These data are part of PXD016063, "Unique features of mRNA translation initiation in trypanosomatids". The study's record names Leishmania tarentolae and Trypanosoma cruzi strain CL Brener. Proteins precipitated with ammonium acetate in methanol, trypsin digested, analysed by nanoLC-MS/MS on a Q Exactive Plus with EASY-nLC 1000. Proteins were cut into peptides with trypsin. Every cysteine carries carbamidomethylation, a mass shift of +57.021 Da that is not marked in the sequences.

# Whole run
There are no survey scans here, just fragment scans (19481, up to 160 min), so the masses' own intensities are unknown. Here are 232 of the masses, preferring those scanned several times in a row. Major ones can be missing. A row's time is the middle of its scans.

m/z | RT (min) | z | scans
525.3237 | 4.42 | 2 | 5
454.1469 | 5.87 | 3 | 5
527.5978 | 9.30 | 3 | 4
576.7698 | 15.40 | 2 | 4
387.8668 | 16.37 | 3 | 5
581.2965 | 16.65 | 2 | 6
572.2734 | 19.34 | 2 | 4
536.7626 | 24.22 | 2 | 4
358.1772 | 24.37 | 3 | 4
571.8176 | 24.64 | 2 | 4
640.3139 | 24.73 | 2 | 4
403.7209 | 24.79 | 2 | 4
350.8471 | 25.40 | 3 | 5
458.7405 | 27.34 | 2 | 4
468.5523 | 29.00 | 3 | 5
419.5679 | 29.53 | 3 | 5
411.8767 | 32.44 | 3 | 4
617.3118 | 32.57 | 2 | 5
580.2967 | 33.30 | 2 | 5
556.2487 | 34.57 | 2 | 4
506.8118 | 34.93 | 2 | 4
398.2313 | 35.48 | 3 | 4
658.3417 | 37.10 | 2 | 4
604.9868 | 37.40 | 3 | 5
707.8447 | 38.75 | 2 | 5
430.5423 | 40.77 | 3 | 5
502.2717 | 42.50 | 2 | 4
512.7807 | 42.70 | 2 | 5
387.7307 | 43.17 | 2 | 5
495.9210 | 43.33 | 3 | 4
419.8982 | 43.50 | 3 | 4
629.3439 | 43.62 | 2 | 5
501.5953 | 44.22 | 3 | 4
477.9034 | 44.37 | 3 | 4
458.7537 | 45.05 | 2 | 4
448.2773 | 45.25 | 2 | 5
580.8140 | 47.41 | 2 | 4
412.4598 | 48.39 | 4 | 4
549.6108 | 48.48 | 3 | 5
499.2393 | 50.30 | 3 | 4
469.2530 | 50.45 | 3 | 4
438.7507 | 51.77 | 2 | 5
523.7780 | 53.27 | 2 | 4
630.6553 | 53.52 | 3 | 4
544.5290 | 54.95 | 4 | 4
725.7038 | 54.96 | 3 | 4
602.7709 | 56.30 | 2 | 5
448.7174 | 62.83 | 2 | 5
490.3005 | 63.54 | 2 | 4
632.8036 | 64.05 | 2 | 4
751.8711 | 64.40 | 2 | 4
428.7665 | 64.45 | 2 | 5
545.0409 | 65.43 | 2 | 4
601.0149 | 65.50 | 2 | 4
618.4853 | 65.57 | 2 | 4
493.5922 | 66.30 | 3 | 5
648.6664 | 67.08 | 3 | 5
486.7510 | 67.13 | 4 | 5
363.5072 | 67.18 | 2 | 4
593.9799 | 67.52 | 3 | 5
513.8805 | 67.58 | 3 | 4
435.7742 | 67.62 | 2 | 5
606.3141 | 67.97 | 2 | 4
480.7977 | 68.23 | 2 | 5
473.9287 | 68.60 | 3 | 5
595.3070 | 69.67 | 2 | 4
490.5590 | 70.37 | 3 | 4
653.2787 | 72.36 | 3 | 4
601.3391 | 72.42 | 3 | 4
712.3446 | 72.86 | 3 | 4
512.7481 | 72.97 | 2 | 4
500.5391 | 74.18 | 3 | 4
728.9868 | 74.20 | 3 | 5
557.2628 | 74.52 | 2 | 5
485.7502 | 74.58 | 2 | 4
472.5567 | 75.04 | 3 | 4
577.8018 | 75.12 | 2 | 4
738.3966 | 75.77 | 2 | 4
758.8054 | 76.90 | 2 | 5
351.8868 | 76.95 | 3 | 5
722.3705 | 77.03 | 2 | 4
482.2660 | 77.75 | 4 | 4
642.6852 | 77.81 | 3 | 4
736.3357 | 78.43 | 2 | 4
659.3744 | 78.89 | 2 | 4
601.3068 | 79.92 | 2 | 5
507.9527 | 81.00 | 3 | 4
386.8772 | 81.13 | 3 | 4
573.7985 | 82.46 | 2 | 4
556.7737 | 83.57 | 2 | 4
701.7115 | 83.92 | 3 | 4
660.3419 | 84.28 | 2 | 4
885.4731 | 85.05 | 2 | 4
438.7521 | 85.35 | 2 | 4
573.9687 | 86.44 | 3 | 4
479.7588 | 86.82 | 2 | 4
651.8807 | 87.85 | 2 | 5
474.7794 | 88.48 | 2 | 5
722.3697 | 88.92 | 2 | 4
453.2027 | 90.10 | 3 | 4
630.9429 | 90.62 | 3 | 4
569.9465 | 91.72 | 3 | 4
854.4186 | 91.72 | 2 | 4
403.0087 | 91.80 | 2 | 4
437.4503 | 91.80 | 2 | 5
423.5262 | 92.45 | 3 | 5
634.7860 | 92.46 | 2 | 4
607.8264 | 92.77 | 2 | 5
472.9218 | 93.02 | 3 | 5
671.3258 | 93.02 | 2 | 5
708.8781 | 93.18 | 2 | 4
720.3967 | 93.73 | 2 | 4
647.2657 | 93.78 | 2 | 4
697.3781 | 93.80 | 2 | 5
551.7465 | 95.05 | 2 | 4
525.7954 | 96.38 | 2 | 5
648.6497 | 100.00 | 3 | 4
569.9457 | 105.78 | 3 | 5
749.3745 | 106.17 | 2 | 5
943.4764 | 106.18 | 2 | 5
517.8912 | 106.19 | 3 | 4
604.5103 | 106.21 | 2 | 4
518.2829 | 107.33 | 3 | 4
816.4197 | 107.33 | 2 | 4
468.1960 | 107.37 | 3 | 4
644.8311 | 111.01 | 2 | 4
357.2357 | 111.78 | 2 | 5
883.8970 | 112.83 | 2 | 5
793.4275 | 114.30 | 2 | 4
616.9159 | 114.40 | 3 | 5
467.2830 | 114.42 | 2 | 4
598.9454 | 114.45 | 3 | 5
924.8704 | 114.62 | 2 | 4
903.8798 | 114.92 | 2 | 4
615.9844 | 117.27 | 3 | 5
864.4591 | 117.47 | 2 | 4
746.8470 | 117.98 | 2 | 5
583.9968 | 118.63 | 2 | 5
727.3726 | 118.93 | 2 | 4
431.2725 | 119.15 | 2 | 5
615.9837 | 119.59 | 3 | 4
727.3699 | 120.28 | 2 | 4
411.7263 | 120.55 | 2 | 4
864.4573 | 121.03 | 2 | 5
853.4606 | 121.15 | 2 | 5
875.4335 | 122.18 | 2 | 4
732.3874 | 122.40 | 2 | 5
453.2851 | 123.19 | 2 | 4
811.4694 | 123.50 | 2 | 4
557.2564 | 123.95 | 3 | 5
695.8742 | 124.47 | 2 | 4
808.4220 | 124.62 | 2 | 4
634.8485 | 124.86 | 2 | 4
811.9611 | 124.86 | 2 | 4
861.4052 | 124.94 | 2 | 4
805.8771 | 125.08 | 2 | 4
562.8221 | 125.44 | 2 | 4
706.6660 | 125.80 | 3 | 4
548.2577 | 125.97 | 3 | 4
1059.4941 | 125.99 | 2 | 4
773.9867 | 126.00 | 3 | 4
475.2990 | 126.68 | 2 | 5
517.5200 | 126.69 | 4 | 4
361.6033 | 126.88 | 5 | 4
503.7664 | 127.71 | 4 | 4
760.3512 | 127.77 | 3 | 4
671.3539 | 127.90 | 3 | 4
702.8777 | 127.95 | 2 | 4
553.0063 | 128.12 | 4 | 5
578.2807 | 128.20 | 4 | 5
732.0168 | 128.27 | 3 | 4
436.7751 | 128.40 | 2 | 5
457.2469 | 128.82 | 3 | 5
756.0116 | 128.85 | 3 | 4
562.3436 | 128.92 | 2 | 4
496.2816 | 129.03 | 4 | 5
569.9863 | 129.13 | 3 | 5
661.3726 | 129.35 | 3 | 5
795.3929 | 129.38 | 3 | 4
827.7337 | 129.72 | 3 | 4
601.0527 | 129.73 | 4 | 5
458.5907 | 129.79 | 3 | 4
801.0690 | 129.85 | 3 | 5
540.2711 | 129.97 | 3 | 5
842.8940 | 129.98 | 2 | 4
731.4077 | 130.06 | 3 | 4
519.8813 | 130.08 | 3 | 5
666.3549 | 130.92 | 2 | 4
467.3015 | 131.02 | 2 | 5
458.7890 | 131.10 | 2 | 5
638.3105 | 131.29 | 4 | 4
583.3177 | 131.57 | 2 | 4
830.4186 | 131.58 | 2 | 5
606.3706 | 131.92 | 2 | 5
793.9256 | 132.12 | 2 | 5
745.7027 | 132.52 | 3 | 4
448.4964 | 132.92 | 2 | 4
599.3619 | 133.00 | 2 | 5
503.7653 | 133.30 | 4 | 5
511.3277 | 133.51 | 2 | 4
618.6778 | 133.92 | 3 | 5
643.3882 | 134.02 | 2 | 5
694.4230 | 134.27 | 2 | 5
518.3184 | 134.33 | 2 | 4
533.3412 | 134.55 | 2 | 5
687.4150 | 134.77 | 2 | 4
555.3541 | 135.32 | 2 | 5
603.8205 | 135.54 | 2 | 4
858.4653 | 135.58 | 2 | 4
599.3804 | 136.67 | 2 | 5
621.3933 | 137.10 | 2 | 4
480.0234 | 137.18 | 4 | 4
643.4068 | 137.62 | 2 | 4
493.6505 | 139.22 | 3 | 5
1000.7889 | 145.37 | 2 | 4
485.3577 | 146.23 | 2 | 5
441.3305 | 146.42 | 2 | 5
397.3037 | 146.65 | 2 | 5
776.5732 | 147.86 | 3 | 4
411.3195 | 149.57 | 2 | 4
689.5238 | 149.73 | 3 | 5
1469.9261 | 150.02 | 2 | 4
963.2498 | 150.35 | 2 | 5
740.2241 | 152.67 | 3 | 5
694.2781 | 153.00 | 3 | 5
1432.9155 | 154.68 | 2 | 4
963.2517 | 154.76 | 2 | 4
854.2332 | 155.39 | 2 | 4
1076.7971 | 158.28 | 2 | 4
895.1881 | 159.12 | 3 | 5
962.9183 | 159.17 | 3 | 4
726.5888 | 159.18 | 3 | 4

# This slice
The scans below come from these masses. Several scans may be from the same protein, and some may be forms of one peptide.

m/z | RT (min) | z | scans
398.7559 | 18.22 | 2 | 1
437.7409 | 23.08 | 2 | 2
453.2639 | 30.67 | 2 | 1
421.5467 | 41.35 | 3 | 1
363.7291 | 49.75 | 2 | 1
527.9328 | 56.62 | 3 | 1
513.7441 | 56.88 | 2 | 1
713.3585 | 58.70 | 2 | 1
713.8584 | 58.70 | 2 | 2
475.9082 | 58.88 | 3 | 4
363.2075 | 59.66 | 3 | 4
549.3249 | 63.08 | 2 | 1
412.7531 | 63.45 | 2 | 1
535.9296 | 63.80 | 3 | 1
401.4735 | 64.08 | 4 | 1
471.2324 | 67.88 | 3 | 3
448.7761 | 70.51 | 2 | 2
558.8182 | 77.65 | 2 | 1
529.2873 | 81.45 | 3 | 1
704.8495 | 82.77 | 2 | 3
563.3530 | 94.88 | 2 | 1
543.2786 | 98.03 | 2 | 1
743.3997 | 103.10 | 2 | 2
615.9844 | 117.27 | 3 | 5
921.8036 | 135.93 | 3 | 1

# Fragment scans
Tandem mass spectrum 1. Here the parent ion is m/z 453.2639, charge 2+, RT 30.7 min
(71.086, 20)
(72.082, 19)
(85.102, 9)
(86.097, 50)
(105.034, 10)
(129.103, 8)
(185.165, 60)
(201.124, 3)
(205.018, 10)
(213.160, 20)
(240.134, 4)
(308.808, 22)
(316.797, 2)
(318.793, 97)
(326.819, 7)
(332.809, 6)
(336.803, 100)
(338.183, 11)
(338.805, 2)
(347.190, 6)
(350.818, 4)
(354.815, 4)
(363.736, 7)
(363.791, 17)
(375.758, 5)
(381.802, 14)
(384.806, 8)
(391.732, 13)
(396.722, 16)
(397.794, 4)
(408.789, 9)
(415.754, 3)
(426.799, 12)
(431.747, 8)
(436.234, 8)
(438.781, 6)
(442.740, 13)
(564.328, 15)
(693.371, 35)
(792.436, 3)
Top candidate: LVEKNFR, fairly high
Protein: protein-synthesizing GTPase (Tc00.1047053503819.30, Q4CPV7, Trypanosoma cruzi)
Ions assigned: 72.082 = V immonium; 86.097 = L/I immonium; 185.165 = a2; 213.160 = b2; 338.183 = y5-H2O++; 347.190 = y5++; 396.722 = y6++; 436.234 = y3; 564.328 = y4; 693.371 = y5; 792.436 = y6

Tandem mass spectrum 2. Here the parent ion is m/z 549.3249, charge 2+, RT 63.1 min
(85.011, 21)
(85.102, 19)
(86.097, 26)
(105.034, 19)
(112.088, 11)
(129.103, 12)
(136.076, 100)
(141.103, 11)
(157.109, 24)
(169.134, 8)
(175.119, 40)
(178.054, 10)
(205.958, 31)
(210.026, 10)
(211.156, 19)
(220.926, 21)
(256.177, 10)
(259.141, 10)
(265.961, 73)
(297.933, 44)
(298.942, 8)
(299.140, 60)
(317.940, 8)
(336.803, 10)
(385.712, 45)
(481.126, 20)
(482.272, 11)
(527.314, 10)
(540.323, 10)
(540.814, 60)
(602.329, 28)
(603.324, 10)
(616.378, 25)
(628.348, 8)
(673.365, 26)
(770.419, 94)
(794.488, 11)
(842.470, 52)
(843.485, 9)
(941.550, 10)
Top candidate: RVPELGGITR, fairly high
Protein: Uncharacterized protein (Tc00.1047053511867.100, Q4DKQ6, Trypanosoma cruzi)
Ions assigned: 86.097 = L/I immonium; 112.088 = R-NH3 immonium; 157.109 = y1-H2O; 175.119 = y1; 256.177 = b2; 259.141 = y2-NH3; 482.272 = b4; 540.323 = precursor-H2O++; 540.814 = precursor-NH3++; 616.378 = y6; 842.470 = y8; 941.550 = y9

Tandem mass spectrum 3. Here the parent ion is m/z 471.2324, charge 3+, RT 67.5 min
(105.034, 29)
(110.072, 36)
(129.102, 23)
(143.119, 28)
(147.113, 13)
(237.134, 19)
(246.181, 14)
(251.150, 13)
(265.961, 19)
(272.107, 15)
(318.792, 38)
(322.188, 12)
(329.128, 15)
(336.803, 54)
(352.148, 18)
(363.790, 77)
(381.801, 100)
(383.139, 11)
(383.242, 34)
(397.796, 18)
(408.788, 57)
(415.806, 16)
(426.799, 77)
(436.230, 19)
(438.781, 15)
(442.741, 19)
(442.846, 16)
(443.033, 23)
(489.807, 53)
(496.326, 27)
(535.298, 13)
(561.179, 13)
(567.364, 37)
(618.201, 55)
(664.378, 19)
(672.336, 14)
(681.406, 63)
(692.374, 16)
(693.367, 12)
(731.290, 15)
Top candidate: IHM(ox)DQQPYHVK, low
Protein: Uncharacterized protein (Tc00.1047053507053.80, Q4DTJ7, Trypanosoma cruzi), if the peptide is right
Ions assigned: 110.072 = H immonium; 129.102 = y1-H2O; 147.113 = y1; 246.181 = y2; 251.150 = b2; 322.188 = y5++; 383.242 = y3

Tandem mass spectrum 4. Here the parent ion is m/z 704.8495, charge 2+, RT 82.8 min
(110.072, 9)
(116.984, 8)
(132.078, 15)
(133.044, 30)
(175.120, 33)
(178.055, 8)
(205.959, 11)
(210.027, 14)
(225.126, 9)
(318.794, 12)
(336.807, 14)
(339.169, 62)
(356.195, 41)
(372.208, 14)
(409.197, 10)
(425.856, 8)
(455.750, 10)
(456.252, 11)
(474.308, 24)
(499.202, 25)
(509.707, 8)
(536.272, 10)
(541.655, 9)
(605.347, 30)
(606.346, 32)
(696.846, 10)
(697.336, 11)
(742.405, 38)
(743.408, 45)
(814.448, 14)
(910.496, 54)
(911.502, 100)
Top candidate: (pyro)-QLNCPAHMTVVR, fairly high
Protein: protein-synthesizing GTPase (Tc00.1047053503819.30, Q4CPV7, Trypanosoma cruzi)
Ions assigned: 110.072 = H immonium; 133.044 = C(cam) immonium; 175.120 = y1; 225.126 = b2; 339.169 = b3; 455.750 = y8++; 456.252 = y8++ iso1; 474.308 = y4; 499.202 = b4; 605.347 = y5; 742.405 = y6; 910.496 = y8

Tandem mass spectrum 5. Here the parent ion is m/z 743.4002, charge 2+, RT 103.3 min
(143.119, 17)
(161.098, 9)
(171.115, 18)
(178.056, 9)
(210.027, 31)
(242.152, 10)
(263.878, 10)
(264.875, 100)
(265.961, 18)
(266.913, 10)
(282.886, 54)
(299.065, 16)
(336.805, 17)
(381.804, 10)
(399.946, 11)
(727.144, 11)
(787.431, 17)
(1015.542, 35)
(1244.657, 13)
Top candidate: GLATQDINALNLDK, fairly high
Protein: protein-synthesizing GTPase (Tc00.1047053503819.30, Q4CPV7, Trypanosoma cruzi)
Ions assigned: 143.119 = a2; 171.115 = b2; 242.152 = b3; 787.431 = y7; 1015.542 = y9; 1244.657 = y11

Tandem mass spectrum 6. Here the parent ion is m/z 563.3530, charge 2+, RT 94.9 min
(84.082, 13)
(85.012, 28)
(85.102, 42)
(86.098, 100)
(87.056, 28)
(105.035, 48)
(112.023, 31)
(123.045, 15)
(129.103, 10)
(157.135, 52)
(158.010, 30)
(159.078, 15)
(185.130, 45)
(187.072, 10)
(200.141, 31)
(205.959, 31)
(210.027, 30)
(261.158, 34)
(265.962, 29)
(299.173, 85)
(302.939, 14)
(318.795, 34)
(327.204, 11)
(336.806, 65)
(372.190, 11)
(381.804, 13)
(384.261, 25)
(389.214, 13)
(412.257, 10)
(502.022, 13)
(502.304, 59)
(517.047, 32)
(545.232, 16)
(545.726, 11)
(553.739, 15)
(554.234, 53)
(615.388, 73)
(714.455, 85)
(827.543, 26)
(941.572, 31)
Top candidate: LANLVILQNK, high
Protein: protein-synthesizing GTPase (Tc00.1047053503819.30, Q4CPV7, Trypanosoma cruzi)
Ions assigned: 84.082 = K-NH3 immonium; 86.098 = L/I immonium; 87.056 = N immonium; 129.103 = y1-H2O; 157.135 = a2; 185.130 = b2; 261.158 = y2; 299.173 = b3; 327.204 = NLV internal; 372.190 = y3-NH3; 384.261 = a4; 389.214 = y3; 412.257 = b4; 502.304 = y4; 615.388 = y5; 714.455 = y6; 827.543 = y7; 941.572 = y8

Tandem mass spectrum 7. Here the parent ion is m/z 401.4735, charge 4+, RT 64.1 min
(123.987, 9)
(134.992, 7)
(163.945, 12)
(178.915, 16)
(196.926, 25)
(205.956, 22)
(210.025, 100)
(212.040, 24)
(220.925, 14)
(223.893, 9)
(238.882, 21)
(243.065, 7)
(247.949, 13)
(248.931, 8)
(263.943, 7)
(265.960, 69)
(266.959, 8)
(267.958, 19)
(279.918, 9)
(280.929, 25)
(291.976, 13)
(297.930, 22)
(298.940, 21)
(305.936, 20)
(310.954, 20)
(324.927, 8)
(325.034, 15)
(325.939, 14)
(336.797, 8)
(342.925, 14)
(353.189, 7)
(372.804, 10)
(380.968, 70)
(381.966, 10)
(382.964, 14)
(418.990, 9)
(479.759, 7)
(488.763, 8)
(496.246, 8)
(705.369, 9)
Top candidate: QATVNIGTIGHVAHGK, low
Protein: protein-synthesizing GTPase (Tc00.1047053503819.30, Q4CPV7, Trypanosoma cruzi), if the peptide is right
Ions assigned: 353.189 = y7++; 479.759 = y10-H2O++; 488.763 = y10++; 496.246 = b5-H2O; 705.369 = y7

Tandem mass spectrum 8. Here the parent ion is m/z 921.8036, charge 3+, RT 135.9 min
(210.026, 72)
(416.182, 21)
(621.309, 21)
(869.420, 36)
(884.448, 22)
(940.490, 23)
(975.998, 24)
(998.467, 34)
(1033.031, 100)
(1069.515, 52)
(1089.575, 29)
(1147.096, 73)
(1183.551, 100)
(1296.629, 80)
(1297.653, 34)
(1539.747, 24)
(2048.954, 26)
Top candidate: GLATQDINALNLDKINAETFEVMSR, high
Protein: protein-synthesizing GTPase (Tc00.1047053503819.30, Q4CPV7, Trypanosoma cruzi)
Ions assigned: 416.182 = ATQD internal; 621.309 = y5; 869.420 = y7; 884.448 = b9; 940.490 = y16++; 975.998 = y17++; 998.467 = y8; 1033.031 = y18++; 1069.515 = y9; 1089.575 = y19++; 1147.096 = y20++; 1183.551 = y10; 1296.629 = y11; 1539.747 = y13

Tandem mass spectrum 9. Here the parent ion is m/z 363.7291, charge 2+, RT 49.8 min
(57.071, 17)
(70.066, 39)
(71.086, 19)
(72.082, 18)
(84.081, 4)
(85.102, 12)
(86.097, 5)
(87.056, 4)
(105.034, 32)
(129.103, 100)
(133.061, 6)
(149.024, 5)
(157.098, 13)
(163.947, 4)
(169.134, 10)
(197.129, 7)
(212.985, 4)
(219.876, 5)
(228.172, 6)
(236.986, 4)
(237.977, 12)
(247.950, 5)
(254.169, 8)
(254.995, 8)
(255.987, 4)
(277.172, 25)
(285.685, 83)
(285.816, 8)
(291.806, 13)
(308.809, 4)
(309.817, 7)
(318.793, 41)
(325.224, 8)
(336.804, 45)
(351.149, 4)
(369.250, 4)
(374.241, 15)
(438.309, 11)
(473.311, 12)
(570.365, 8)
Top candidate: GVPVKLN, fairly high
Protein: protein-synthesizing GTPase (Tc00.1047053503819.30, Q4CPV7, Trypanosoma cruzi)
Ions assigned: 70.066 = P immonium; 72.082 = V immonium; 84.081 = K-NH3 immonium; 86.097 = L/I immonium; 87.056 = N immonium; 129.103 = a2; 133.061 = y1; 157.098 = b2; 169.134 = VP-CO internal; 197.129 = VP internal; 228.172 = VK internal; 277.172 = y5-NH3++; 285.685 = y5++; 325.224 = PVK internal; 374.241 = y3; 438.309 = PVKL internal; 473.311 = y4; 570.365 = y5

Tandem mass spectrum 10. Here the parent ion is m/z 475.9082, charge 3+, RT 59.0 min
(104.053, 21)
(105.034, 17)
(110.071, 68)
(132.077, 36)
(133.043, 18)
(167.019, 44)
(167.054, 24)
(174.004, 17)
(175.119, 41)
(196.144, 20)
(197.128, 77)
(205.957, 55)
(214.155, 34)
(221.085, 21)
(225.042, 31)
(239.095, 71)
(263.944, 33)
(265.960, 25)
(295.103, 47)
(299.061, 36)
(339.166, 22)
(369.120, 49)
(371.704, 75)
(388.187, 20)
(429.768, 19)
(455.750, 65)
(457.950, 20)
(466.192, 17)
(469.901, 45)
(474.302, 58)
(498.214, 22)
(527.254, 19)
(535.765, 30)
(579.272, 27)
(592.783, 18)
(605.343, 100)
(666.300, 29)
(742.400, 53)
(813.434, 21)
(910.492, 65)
Against scan 4, the neutral mass is about 17.02 Da heavier. The peaks in common include that scan's y1, y4, y5, y6, y8 and y8++.
Top candidate: QLNCPAHMTVVR, high
Protein: protein-synthesizing GTPase (Tc00.1047053503819.30, Q4CPV7, Trypanosoma cruzi)
Ions assigned: 104.053 = M immonium; 110.071 = H immonium; 133.043 = C(cam) immonium; 175.119 = y1; 214.155 = a2; 339.166 = b3-NH3; 371.704 = y6++; 455.750 = y8++; 469.901 = precursor-H2O+++; 474.302 = y4; 498.214 = b4-H2O; 527.254 = y9-NH3++; 535.765 = y9++; 592.783 = y10++; 605.343 = y5; 666.300 = b6-H2O; 742.400 = y6; 813.434 = y7; 910.492 = y8

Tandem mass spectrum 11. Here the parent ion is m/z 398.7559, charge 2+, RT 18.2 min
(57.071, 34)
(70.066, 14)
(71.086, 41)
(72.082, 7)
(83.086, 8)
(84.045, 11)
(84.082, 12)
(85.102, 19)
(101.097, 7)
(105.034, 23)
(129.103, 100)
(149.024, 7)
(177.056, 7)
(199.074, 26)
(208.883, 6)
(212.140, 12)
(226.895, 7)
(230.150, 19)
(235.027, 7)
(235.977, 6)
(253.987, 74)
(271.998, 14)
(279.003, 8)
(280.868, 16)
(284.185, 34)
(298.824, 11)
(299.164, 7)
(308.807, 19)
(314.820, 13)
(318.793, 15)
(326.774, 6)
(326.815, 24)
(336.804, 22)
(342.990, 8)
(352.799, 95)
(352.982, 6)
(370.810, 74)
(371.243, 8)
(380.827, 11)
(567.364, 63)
Top candidate: none found

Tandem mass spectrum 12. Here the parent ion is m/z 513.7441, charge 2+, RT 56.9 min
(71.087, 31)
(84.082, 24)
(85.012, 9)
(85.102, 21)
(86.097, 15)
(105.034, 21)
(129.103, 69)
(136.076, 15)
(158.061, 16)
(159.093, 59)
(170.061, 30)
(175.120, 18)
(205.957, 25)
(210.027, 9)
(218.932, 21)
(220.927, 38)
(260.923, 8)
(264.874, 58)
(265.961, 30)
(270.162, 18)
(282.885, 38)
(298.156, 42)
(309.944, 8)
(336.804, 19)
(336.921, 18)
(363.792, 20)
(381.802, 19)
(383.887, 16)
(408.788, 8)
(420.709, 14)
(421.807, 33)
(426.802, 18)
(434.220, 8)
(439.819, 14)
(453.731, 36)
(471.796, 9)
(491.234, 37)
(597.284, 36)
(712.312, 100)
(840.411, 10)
Top candidate: WKDYMQR, high
Protein: Uncharacterized protein (Tc00.1047053507709.80, Q4DIV6, Trypanosoma cruzi)
Ions assigned: 84.082 = K-NH3 immonium; 136.076 = Y immonium; 159.093 = W immonium; 175.120 = y1; 298.156 = b2-NH3; 420.709 = y6++; 434.220 = y3; 597.284 = y4; 712.312 = y5; 840.411 = y6

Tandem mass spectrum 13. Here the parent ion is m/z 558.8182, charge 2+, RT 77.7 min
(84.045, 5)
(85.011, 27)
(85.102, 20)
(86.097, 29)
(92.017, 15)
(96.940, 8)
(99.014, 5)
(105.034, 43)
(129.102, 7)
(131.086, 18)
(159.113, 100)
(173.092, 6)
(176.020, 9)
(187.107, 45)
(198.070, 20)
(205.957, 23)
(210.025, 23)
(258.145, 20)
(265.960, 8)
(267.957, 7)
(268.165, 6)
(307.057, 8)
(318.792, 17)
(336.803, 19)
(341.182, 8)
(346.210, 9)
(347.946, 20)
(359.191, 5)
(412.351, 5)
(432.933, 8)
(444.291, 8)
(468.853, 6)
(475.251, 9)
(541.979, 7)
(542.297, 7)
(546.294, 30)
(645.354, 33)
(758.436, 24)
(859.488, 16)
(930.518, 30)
Top candidate: SVATLVAEGAAK, high
Protein: Large ribosomal subunit protein P2-B (P26795, Trypanosoma cruzi)
Ions assigned: 84.045 = E-H2O immonium; 86.097 = L/I immonium; 129.102 = y1-H2O; 159.113 = a2; 173.092 = AT internal; 187.107 = b2; 258.145 = b3; 341.182 = b4-H2O; 346.210 = y4; 359.191 = b4; 475.251 = y5; 546.294 = y6; 645.354 = y7; 758.436 = y8; 859.488 = y9; 930.518 = y10

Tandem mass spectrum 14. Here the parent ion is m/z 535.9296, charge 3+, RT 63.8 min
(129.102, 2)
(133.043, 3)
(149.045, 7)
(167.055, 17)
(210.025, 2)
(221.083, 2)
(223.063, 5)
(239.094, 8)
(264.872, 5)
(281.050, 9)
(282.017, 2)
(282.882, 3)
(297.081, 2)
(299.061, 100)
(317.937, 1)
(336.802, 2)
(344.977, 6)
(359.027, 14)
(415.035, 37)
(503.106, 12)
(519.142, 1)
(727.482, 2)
Top candidate: TDCPTCGSPLTLKR, low
Protein: protein-synthesizing GTPase (Tc00.1047053503819.30, Q4CPV7, Trypanosoma cruzi), if the peptide is right
Ions assigned: 133.043 = C(cam) immonium; 727.482 = y6

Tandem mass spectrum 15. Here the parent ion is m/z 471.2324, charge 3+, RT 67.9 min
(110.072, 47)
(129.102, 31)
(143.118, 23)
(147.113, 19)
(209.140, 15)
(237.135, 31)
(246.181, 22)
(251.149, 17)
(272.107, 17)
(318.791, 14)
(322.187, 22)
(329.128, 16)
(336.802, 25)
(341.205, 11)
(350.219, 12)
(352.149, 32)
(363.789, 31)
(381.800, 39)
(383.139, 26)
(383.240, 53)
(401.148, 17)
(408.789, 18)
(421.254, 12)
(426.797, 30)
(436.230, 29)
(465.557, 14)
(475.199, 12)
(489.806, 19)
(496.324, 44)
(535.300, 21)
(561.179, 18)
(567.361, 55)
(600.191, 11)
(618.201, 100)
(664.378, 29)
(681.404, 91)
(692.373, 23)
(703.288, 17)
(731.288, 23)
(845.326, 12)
Top candidate: IHM(ox)DQQPYHVK, low
Protein: Uncharacterized protein (Tc00.1047053507053.80, Q4DTJ7, Trypanosoma cruzi), if the peptide is right
Ions assigned: 110.072 = H immonium; 129.102 = y1-H2O; 147.113 = y1; 246.181 = y2; 251.149 = b2; 383.240 = y3; 465.557 = precursor-NH3+++

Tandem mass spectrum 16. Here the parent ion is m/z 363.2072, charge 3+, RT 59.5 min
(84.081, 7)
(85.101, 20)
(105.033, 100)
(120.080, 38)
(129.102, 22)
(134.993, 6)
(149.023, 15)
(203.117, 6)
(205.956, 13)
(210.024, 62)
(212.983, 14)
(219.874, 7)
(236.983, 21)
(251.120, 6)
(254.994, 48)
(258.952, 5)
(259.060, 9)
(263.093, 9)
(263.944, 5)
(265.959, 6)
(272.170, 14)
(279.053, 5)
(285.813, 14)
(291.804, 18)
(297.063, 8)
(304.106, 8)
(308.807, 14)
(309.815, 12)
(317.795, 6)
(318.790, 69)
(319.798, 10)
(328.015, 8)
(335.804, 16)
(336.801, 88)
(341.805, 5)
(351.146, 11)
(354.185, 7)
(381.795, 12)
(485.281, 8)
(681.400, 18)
Top candidate: FMKPVNVPR, fairly high
Protein: Uncharacterized protein (Tc00.1047053507709.80, Q4DIV6, Trypanosoma cruzi)
Ions assigned: 84.081 = K-NH3 immonium; 120.080 = F immonium; 251.120 = a2; 272.170 = y2; 485.281 = y4; 681.400 = y6

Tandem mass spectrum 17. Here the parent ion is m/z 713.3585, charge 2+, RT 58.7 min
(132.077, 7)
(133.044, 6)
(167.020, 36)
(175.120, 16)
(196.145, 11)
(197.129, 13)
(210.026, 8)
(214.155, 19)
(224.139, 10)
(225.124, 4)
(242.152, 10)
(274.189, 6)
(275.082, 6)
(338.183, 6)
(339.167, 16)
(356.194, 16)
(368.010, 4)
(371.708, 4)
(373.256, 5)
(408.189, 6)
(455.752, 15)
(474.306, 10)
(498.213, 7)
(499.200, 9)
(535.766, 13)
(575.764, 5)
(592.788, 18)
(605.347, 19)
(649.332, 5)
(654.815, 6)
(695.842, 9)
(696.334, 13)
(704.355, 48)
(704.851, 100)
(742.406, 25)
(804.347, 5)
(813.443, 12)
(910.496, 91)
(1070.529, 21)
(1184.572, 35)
Same neutral mass as scan 10, at another charge and at about the same time. Recurring here: scan 10's y5, y6, y6++, y7, y8, y8++, y9++ and y10++.
Top candidate: QLNCPAHMTVVR, high
Protein: protein-synthesizing GTPase (Tc00.1047053503819.30, Q4CPV7, Trypanosoma cruzi)
Ions assigned: 133.044 = C(cam) immonium; 175.120 = y1; 214.155 = a2; 224.139 = b2-H2O; 225.124 = b2-NH3; 242.152 = b2; 274.189 = y2; 275.082 = NC internal; 338.183 = b3-H2O; 339.167 = b3-NH3; 356.194 = b3; 371.708 = y6++; 373.256 = y3; 455.752 = y8++; 474.306 = y4; 498.213 = b4-H2O; 499.200 = b4-NH3; 535.766 = y9++; 592.788 = y10++; 605.347 = y5; 649.332 = y11++; 704.355 = precursor-H2O++; 704.851 = precursor-NH3++; 742.406 = y6; 804.347 = b7-NH3; 813.443 = y7; 910.496 = y8; 1070.529 = y9; 1184.572 = y10

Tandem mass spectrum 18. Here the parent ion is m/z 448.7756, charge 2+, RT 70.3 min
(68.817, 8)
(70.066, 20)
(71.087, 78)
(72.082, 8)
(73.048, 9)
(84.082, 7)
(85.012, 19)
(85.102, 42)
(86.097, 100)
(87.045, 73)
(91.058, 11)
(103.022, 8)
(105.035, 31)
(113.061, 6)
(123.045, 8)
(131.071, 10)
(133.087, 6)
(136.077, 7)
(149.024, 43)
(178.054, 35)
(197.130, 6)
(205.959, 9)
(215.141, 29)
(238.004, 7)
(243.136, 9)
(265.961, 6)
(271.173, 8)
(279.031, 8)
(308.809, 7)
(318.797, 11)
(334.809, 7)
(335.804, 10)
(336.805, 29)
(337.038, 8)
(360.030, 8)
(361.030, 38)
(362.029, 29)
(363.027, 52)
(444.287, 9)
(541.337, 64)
Top candidate: ELLPPVTK, medium
Protein: Uncharacterized protein (Tc00.1047053507709.80, Q4DIV6, Trypanosoma cruzi), if the peptide is right
Ions assigned: 70.066 = P immonium; 72.082 = V immonium; 84.082 = K-NH3 immonium; 86.097 = L/I immonium; 215.141 = a2; 243.136 = b2; 271.173 = y5++; 444.287 = y4; 541.337 = y5

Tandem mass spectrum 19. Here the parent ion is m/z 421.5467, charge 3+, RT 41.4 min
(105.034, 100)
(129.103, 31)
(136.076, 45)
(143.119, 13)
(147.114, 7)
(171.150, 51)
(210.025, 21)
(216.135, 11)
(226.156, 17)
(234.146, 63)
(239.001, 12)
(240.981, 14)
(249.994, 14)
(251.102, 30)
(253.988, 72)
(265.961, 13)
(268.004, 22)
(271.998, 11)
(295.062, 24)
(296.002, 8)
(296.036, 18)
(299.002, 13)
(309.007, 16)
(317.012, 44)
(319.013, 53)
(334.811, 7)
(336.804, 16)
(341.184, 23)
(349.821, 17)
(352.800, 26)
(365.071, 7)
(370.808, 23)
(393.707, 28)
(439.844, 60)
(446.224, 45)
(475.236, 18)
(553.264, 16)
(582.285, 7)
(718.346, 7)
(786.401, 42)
Top candidate: VVDYPKDPDSK, high
Protein: Uncharacterized protein (Tc00.1047053507709.80, Q4DIV6, Trypanosoma cruzi)
Ions assigned: 129.103 = y1-H2O; 136.076 = Y immonium; 147.114 = y1; 171.150 = a2; 216.135 = y2-H2O; 234.146 = y2; 341.184 = PKD internal; 393.707 = y7++; 446.224 = y4; 475.236 = y8++; 553.264 = PKDPD internal; 582.285 = y10++; 786.401 = y7

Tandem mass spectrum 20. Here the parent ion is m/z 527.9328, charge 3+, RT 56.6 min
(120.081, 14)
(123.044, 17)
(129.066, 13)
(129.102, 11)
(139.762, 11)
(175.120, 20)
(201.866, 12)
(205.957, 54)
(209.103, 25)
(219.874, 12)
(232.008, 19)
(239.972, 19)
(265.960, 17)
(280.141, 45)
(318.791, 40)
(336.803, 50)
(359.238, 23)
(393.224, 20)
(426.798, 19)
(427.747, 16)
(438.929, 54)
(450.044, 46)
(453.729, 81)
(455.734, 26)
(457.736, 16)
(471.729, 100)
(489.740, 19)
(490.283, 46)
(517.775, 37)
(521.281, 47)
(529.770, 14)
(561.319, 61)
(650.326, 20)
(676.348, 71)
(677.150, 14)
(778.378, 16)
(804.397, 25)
Top candidate: AHALQEQQDAMIAR, high
Protein: Uncharacterized protein (Tc00.1047053507005.30, Q4D2Q2, Trypanosoma cruzi)
Ions assigned: 175.120 = y1; 209.103 = b2; 280.141 = b3; 359.238 = y3; 393.224 = b4; 453.729 = b8++; 457.736 = y8-H2O++; 490.283 = y4; 521.281 = b5; 561.319 = y5; 650.326 = b6; 676.348 = y6; 778.378 = b7; 804.397 = y7

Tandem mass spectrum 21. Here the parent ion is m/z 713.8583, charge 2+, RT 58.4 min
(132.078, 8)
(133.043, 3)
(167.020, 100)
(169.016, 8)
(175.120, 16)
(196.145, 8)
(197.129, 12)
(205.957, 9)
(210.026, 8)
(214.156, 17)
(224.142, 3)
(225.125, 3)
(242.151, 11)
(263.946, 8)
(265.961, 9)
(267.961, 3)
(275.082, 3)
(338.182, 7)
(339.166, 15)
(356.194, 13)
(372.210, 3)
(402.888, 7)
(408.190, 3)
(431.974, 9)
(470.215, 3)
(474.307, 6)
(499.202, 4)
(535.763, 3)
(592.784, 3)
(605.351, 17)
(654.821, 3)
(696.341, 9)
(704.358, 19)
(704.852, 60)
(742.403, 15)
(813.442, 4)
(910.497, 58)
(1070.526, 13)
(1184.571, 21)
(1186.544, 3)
Top candidate: QLNCPAHMTVVR at M+1, high
Protein: protein-synthesizing GTPase (Tc00.1047053503819.30, Q4CPV7, Trypanosoma cruzi)
Ions assigned: 133.043 = C(cam) immonium; 175.120 = y1; 214.156 = a2; 224.142 = b2-H2O; 225.125 = b2-NH3; 242.151 = b2; 275.082 = NC internal; 338.182 = b3-H2O; 339.166 = b3-NH3; 356.194 = b3; 474.307 = y4; 499.202 = b4-NH3; 535.763 = y9++; 592.784 = y10++; 605.351 = y5; 704.358 = precursor-H2O++; 704.852 = precursor-NH3++; 742.403 = y6; 813.442 = y7; 910.497 = y8; 1070.526 = y9; 1184.571 = y10

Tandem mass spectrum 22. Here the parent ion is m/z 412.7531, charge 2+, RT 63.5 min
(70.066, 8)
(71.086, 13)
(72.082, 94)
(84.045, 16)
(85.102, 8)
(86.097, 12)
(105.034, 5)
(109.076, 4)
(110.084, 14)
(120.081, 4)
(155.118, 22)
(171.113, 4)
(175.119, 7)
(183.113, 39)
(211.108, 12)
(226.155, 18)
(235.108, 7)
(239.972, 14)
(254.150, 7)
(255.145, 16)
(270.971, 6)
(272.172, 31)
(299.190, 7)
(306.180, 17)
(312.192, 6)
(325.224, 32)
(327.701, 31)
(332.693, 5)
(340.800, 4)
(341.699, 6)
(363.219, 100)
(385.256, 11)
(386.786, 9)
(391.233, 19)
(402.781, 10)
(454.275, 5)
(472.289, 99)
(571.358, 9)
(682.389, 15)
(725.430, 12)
Top candidate: VPVASVPR, low
Protein: Unspecified product (LtaPh_9905101, A0A640L245, Leishmania tarentolae), if the peptide is right
Ions assigned: 70.066 = P immonium; 72.082 = V immonium; 175.119 = y1; 255.145 = y2-NH3; 272.172 = y2; 306.180 = y6-NH3++; 363.219 = y7++; 725.430 = y7

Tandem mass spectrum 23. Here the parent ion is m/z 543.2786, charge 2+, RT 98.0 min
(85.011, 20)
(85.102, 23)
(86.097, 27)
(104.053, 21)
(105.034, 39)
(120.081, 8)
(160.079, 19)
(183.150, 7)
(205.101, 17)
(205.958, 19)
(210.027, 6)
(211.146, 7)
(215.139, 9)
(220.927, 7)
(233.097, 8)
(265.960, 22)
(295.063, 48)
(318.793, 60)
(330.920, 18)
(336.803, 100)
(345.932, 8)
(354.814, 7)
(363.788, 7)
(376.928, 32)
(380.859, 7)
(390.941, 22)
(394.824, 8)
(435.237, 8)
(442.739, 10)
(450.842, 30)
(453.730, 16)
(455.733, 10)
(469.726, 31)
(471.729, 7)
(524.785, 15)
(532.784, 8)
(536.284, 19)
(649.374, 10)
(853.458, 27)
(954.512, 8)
Top candidate: MTGFLTPYR, high
Protein: Uncharacterized protein (Tc00.1047053507005.30, Q4D2Q2, Trypanosoma cruzi)
Ions assigned: 86.097 = L/I immonium; 104.053 = M immonium; 120.081 = F immonium; 205.101 = a2; 233.097 = b2; 435.237 = y3; 536.284 = y4; 649.374 = y5; 853.458 = y7; 954.512 = y8

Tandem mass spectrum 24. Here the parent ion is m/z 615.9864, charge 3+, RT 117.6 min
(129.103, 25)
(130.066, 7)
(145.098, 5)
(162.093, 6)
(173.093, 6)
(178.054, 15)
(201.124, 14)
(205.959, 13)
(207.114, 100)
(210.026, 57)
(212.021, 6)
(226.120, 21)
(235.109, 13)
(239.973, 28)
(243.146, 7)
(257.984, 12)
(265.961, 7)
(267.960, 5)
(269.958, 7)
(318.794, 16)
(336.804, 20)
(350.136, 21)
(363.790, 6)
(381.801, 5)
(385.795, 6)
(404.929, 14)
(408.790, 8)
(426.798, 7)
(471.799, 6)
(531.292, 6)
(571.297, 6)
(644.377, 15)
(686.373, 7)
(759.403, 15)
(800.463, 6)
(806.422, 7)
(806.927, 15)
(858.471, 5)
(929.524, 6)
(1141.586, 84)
Top candidate: SFDINKPGEVDIENLR, fairly high
Protein: protein-synthesizing GTPase (Tc00.1047053503819.30, Q4CPV7, Trypanosoma cruzi)
Ions assigned: 207.114 = a2; 235.109 = b2; 243.146 = NK internal; 350.136 = b3; 531.292 = y4; 571.297 = y10++; 644.377 = y5; 759.403 = y6; 806.422 = y14++; 858.471 = y7; 1141.586 = y10

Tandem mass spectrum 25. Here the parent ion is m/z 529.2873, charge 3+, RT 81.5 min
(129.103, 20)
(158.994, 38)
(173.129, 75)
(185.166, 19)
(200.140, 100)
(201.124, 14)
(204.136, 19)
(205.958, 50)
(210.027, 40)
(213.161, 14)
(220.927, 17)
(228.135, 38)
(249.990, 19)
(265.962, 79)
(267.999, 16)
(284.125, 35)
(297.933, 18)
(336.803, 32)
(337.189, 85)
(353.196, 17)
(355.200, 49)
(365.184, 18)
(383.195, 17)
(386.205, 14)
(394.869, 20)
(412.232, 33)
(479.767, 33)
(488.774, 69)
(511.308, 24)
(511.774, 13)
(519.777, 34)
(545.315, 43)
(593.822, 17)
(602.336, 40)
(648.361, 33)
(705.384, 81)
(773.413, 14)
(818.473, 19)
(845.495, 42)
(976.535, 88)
Top candidate: (pyro)-QATVNIGTIGHVAHGK, high
Protein: protein-synthesizing GTPase (Tc00.1047053503819.30, Q4CPV7, Trypanosoma cruzi)
Ions assigned: 129.103 = y1-H2O; 173.129 = TV-CO internal; 200.140 = NI-CO internal; 201.124 = TV internal; 204.136 = y2; 228.135 = NI internal; 284.125 = b3; 353.196 = y7++; 355.200 = a4; 365.184 = b4-H2O; 383.195 = b4; 386.205 = ATVN internal; 412.232 = y4; 479.767 = y10-H2O++; 488.774 = y10++; 511.308 = y5; 545.315 = y11++; 593.822 = y12-NH3++; 602.336 = y12++; 648.361 = y6; 705.384 = y7; 818.473 = y8; 976.535 = y10

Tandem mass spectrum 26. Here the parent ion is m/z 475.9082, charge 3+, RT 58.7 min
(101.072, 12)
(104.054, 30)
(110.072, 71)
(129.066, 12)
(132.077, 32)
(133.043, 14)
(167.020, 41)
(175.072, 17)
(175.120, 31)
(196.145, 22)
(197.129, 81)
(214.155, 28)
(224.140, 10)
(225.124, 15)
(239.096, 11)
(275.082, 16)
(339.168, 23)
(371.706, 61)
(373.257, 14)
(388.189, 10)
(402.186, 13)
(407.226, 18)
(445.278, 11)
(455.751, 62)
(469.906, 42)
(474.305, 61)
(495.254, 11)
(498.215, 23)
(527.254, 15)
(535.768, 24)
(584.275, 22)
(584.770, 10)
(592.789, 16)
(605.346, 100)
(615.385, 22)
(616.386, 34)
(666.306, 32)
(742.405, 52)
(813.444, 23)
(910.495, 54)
Same precursor as scan 10 and at about the same time. Shared peaks include that scan's y5, y6, y6++, y7, y8, y8++, y9++ and y10++.
Top candidate: QLNCPAHMTVVR, high
Protein: protein-synthesizing GTPase (Tc00.1047053503819.30, Q4CPV7, Trypanosoma cruzi)
Ions assigned: 101.072 = a1; 104.054 = M immonium; 110.072 = H immonium; 133.043 = C(cam) immonium; 175.120 = y1; 214.155 = a2; 224.140 = b2-H2O; 225.124 = b2-NH3; 275.082 = NC internal; 339.168 = b3-NH3; 371.706 = y6++; 373.257 = y3; 402.186 = b7-H2O++; 407.226 = y7++; 455.751 = y8++; 469.906 = precursor-H2O+++; 474.305 = y4; 498.215 = b4-H2O; 527.254 = y9-NH3++; 535.768 = y9++; 584.275 = y10-NH3++; 592.789 = y10++; 605.346 = y5; 666.306 = b6-H2O; 742.405 = y6; 813.444 = y7; 910.495 = y8

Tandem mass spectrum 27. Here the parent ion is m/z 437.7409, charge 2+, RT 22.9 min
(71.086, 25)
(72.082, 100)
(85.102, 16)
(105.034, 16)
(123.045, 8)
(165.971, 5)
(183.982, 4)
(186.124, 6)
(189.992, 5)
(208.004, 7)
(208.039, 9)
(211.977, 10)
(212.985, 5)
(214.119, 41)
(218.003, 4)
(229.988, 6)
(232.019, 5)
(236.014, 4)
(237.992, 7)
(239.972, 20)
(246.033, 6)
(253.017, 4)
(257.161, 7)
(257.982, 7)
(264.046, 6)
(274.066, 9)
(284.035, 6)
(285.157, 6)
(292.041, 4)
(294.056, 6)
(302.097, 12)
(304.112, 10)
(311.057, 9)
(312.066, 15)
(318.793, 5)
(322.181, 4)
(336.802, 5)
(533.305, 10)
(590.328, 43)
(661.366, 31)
Top candidate: GGVAGGTVTR, fairly high
Protein: protein-synthesizing GTPase (Tc00.1047053503819.30, Q4CPV7, Trypanosoma cruzi)
Ions assigned: 72.082 = V immonium; 186.124 = a3; 214.119 = b3; 257.161 = a4; 285.157 = b4; 322.181 = y7-H2O++; 533.305 = y5; 590.328 = y6; 661.366 = y7

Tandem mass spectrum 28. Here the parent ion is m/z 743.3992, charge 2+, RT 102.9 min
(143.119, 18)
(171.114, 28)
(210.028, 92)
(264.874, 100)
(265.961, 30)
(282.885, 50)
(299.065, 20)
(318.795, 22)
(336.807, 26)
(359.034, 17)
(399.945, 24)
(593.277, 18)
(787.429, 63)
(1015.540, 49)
Same precursor as scan 5 and at about the same time. The peaks in common include scan 5's b2, y7 and y9.
Top candidate: GLATQDINALNLDK, low
Protein: protein-synthesizing GTPase (Tc00.1047053503819.30, Q4CPV7, Trypanosoma cruzi), if the peptide is right
Ions assigned: 143.119 = a2; 171.114 = b2; 787.429 = y7; 1015.540 = y9

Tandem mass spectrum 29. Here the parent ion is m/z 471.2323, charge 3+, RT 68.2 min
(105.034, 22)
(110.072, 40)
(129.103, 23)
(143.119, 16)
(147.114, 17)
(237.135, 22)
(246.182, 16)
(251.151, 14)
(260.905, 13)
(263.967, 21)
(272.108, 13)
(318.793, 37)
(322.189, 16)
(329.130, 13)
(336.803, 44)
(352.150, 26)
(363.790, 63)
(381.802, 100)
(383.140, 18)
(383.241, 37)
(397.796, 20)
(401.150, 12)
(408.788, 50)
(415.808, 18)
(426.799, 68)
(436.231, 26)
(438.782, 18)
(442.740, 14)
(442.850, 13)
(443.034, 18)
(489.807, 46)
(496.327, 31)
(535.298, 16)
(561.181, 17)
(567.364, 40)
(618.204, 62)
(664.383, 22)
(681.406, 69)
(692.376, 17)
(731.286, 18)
Top candidate: no reliable match

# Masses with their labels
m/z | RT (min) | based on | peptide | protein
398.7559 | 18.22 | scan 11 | unassigned | -
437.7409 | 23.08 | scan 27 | GGVAGGTVTR | protein-synthesizing GTPase (Q4CPV7)
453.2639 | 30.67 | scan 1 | LVEKNFR | protein-synthesizing GTPase (Q4CPV7)
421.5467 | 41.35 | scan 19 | VVDYPKDPDSK | Uncharacterized protein (Q4DIV6)
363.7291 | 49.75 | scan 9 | GVPVKLN | protein-synthesizing GTPase (Q4CPV7)
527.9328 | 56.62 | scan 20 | AHALQEQQDAMIAR | Uncharacterized protein (Q4D2Q2)
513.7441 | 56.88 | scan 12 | WKDYMQR | Uncharacterized protein (Q4DIV6)
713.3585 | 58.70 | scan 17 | QLNCPAHMTVVR | protein-synthesizing GTPase (Q4CPV7)
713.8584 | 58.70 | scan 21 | QLNCPAHMTVVR at M+1 | protein-synthesizing GTPase (Q4CPV7)
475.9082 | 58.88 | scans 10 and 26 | QLNCPAHMTVVR | protein-synthesizing GTPase (Q4CPV7)
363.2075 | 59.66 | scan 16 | FMKPVNVPR | Uncharacterized protein (Q4DIV6)
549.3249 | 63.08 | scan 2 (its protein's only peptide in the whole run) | RVPELGGITR | Uncharacterized protein (Q4DKQ6) (rests on one peptide)
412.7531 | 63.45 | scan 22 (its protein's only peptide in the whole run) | VPVASVPR (uncertain) | Unspecified product (A0A640L245), if the peptide is right (rests on one peptide)
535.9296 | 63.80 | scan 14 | TDCPTCGSPLTLKR (uncertain) | protein-synthesizing GTPase (Q4CPV7), if the peptide is right
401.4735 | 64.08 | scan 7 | QATVNIGTIGHVAHGK (uncertain) | protein-synthesizing GTPase (Q4CPV7), if the peptide is right
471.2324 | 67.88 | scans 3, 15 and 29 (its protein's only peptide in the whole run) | IHM(ox)DQQPYHVK (uncertain) | Uncharacterized protein (Q4DTJ7), if the peptide is right (rests on one peptide)
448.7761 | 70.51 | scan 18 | ELLPPVTK (uncertain) | Uncharacterized protein (Q4DIV6), if the peptide is right
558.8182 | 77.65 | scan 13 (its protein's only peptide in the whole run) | SVATLVAEGAAK | Large ribosomal subunit protein P2-B (P26795) (rests on one peptide)
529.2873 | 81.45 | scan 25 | (pyro)-QATVNIGTIGHVAHGK | protein-synthesizing GTPase (Q4CPV7)
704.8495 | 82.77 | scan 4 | (pyro)-QLNCPAHMTVVR | protein-synthesizing GTPase (Q4CPV7)
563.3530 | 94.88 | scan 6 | LANLVILQNK | protein-synthesizing GTPase (Q4CPV7)
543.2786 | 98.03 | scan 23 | MTGFLTPYR | Uncharacterized protein (Q4D2Q2)
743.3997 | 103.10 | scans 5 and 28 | GLATQDINALNLDK | protein-synthesizing GTPase (Q4CPV7)
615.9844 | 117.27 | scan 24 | SFDINKPGEVDIENLR | protein-synthesizing GTPase (Q4CPV7)
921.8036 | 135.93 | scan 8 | GLATQDINALNLDKINAETFEVMSR | protein-synthesizing GTPase (Q4CPV7)

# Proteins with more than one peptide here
- Scans 1, 4, 5, 6, 8, 9, 10, 17, 21, 24, 25, 26 and 27: 9 peptides of protein-synthesizing GTPase (Tc00.1047053503819.30, Q4CPV7, Trypanosoma cruzi). These scans cover residues 25-65, 189-198, 255-292, 455-461 and 471-477 of its 477 residues. Scans 7, 14 and 28 may belong here too.
- Scans 12, 16 and 19: 3 peptides of Uncharacterized protein (Tc00.1047053507709.80, Q4DIV6, Trypanosoma cruzi). These scans cover residues 107-133 of its 143 residues. Scan 18 may belong here too.
- Scans 20 and 23: 2 peptides of Uncharacterized protein (Tc00.1047053507005.30, Q4D2Q2, Trypanosoma cruzi). These scans cover residues 28-36 and 345-358 of its 443 residues.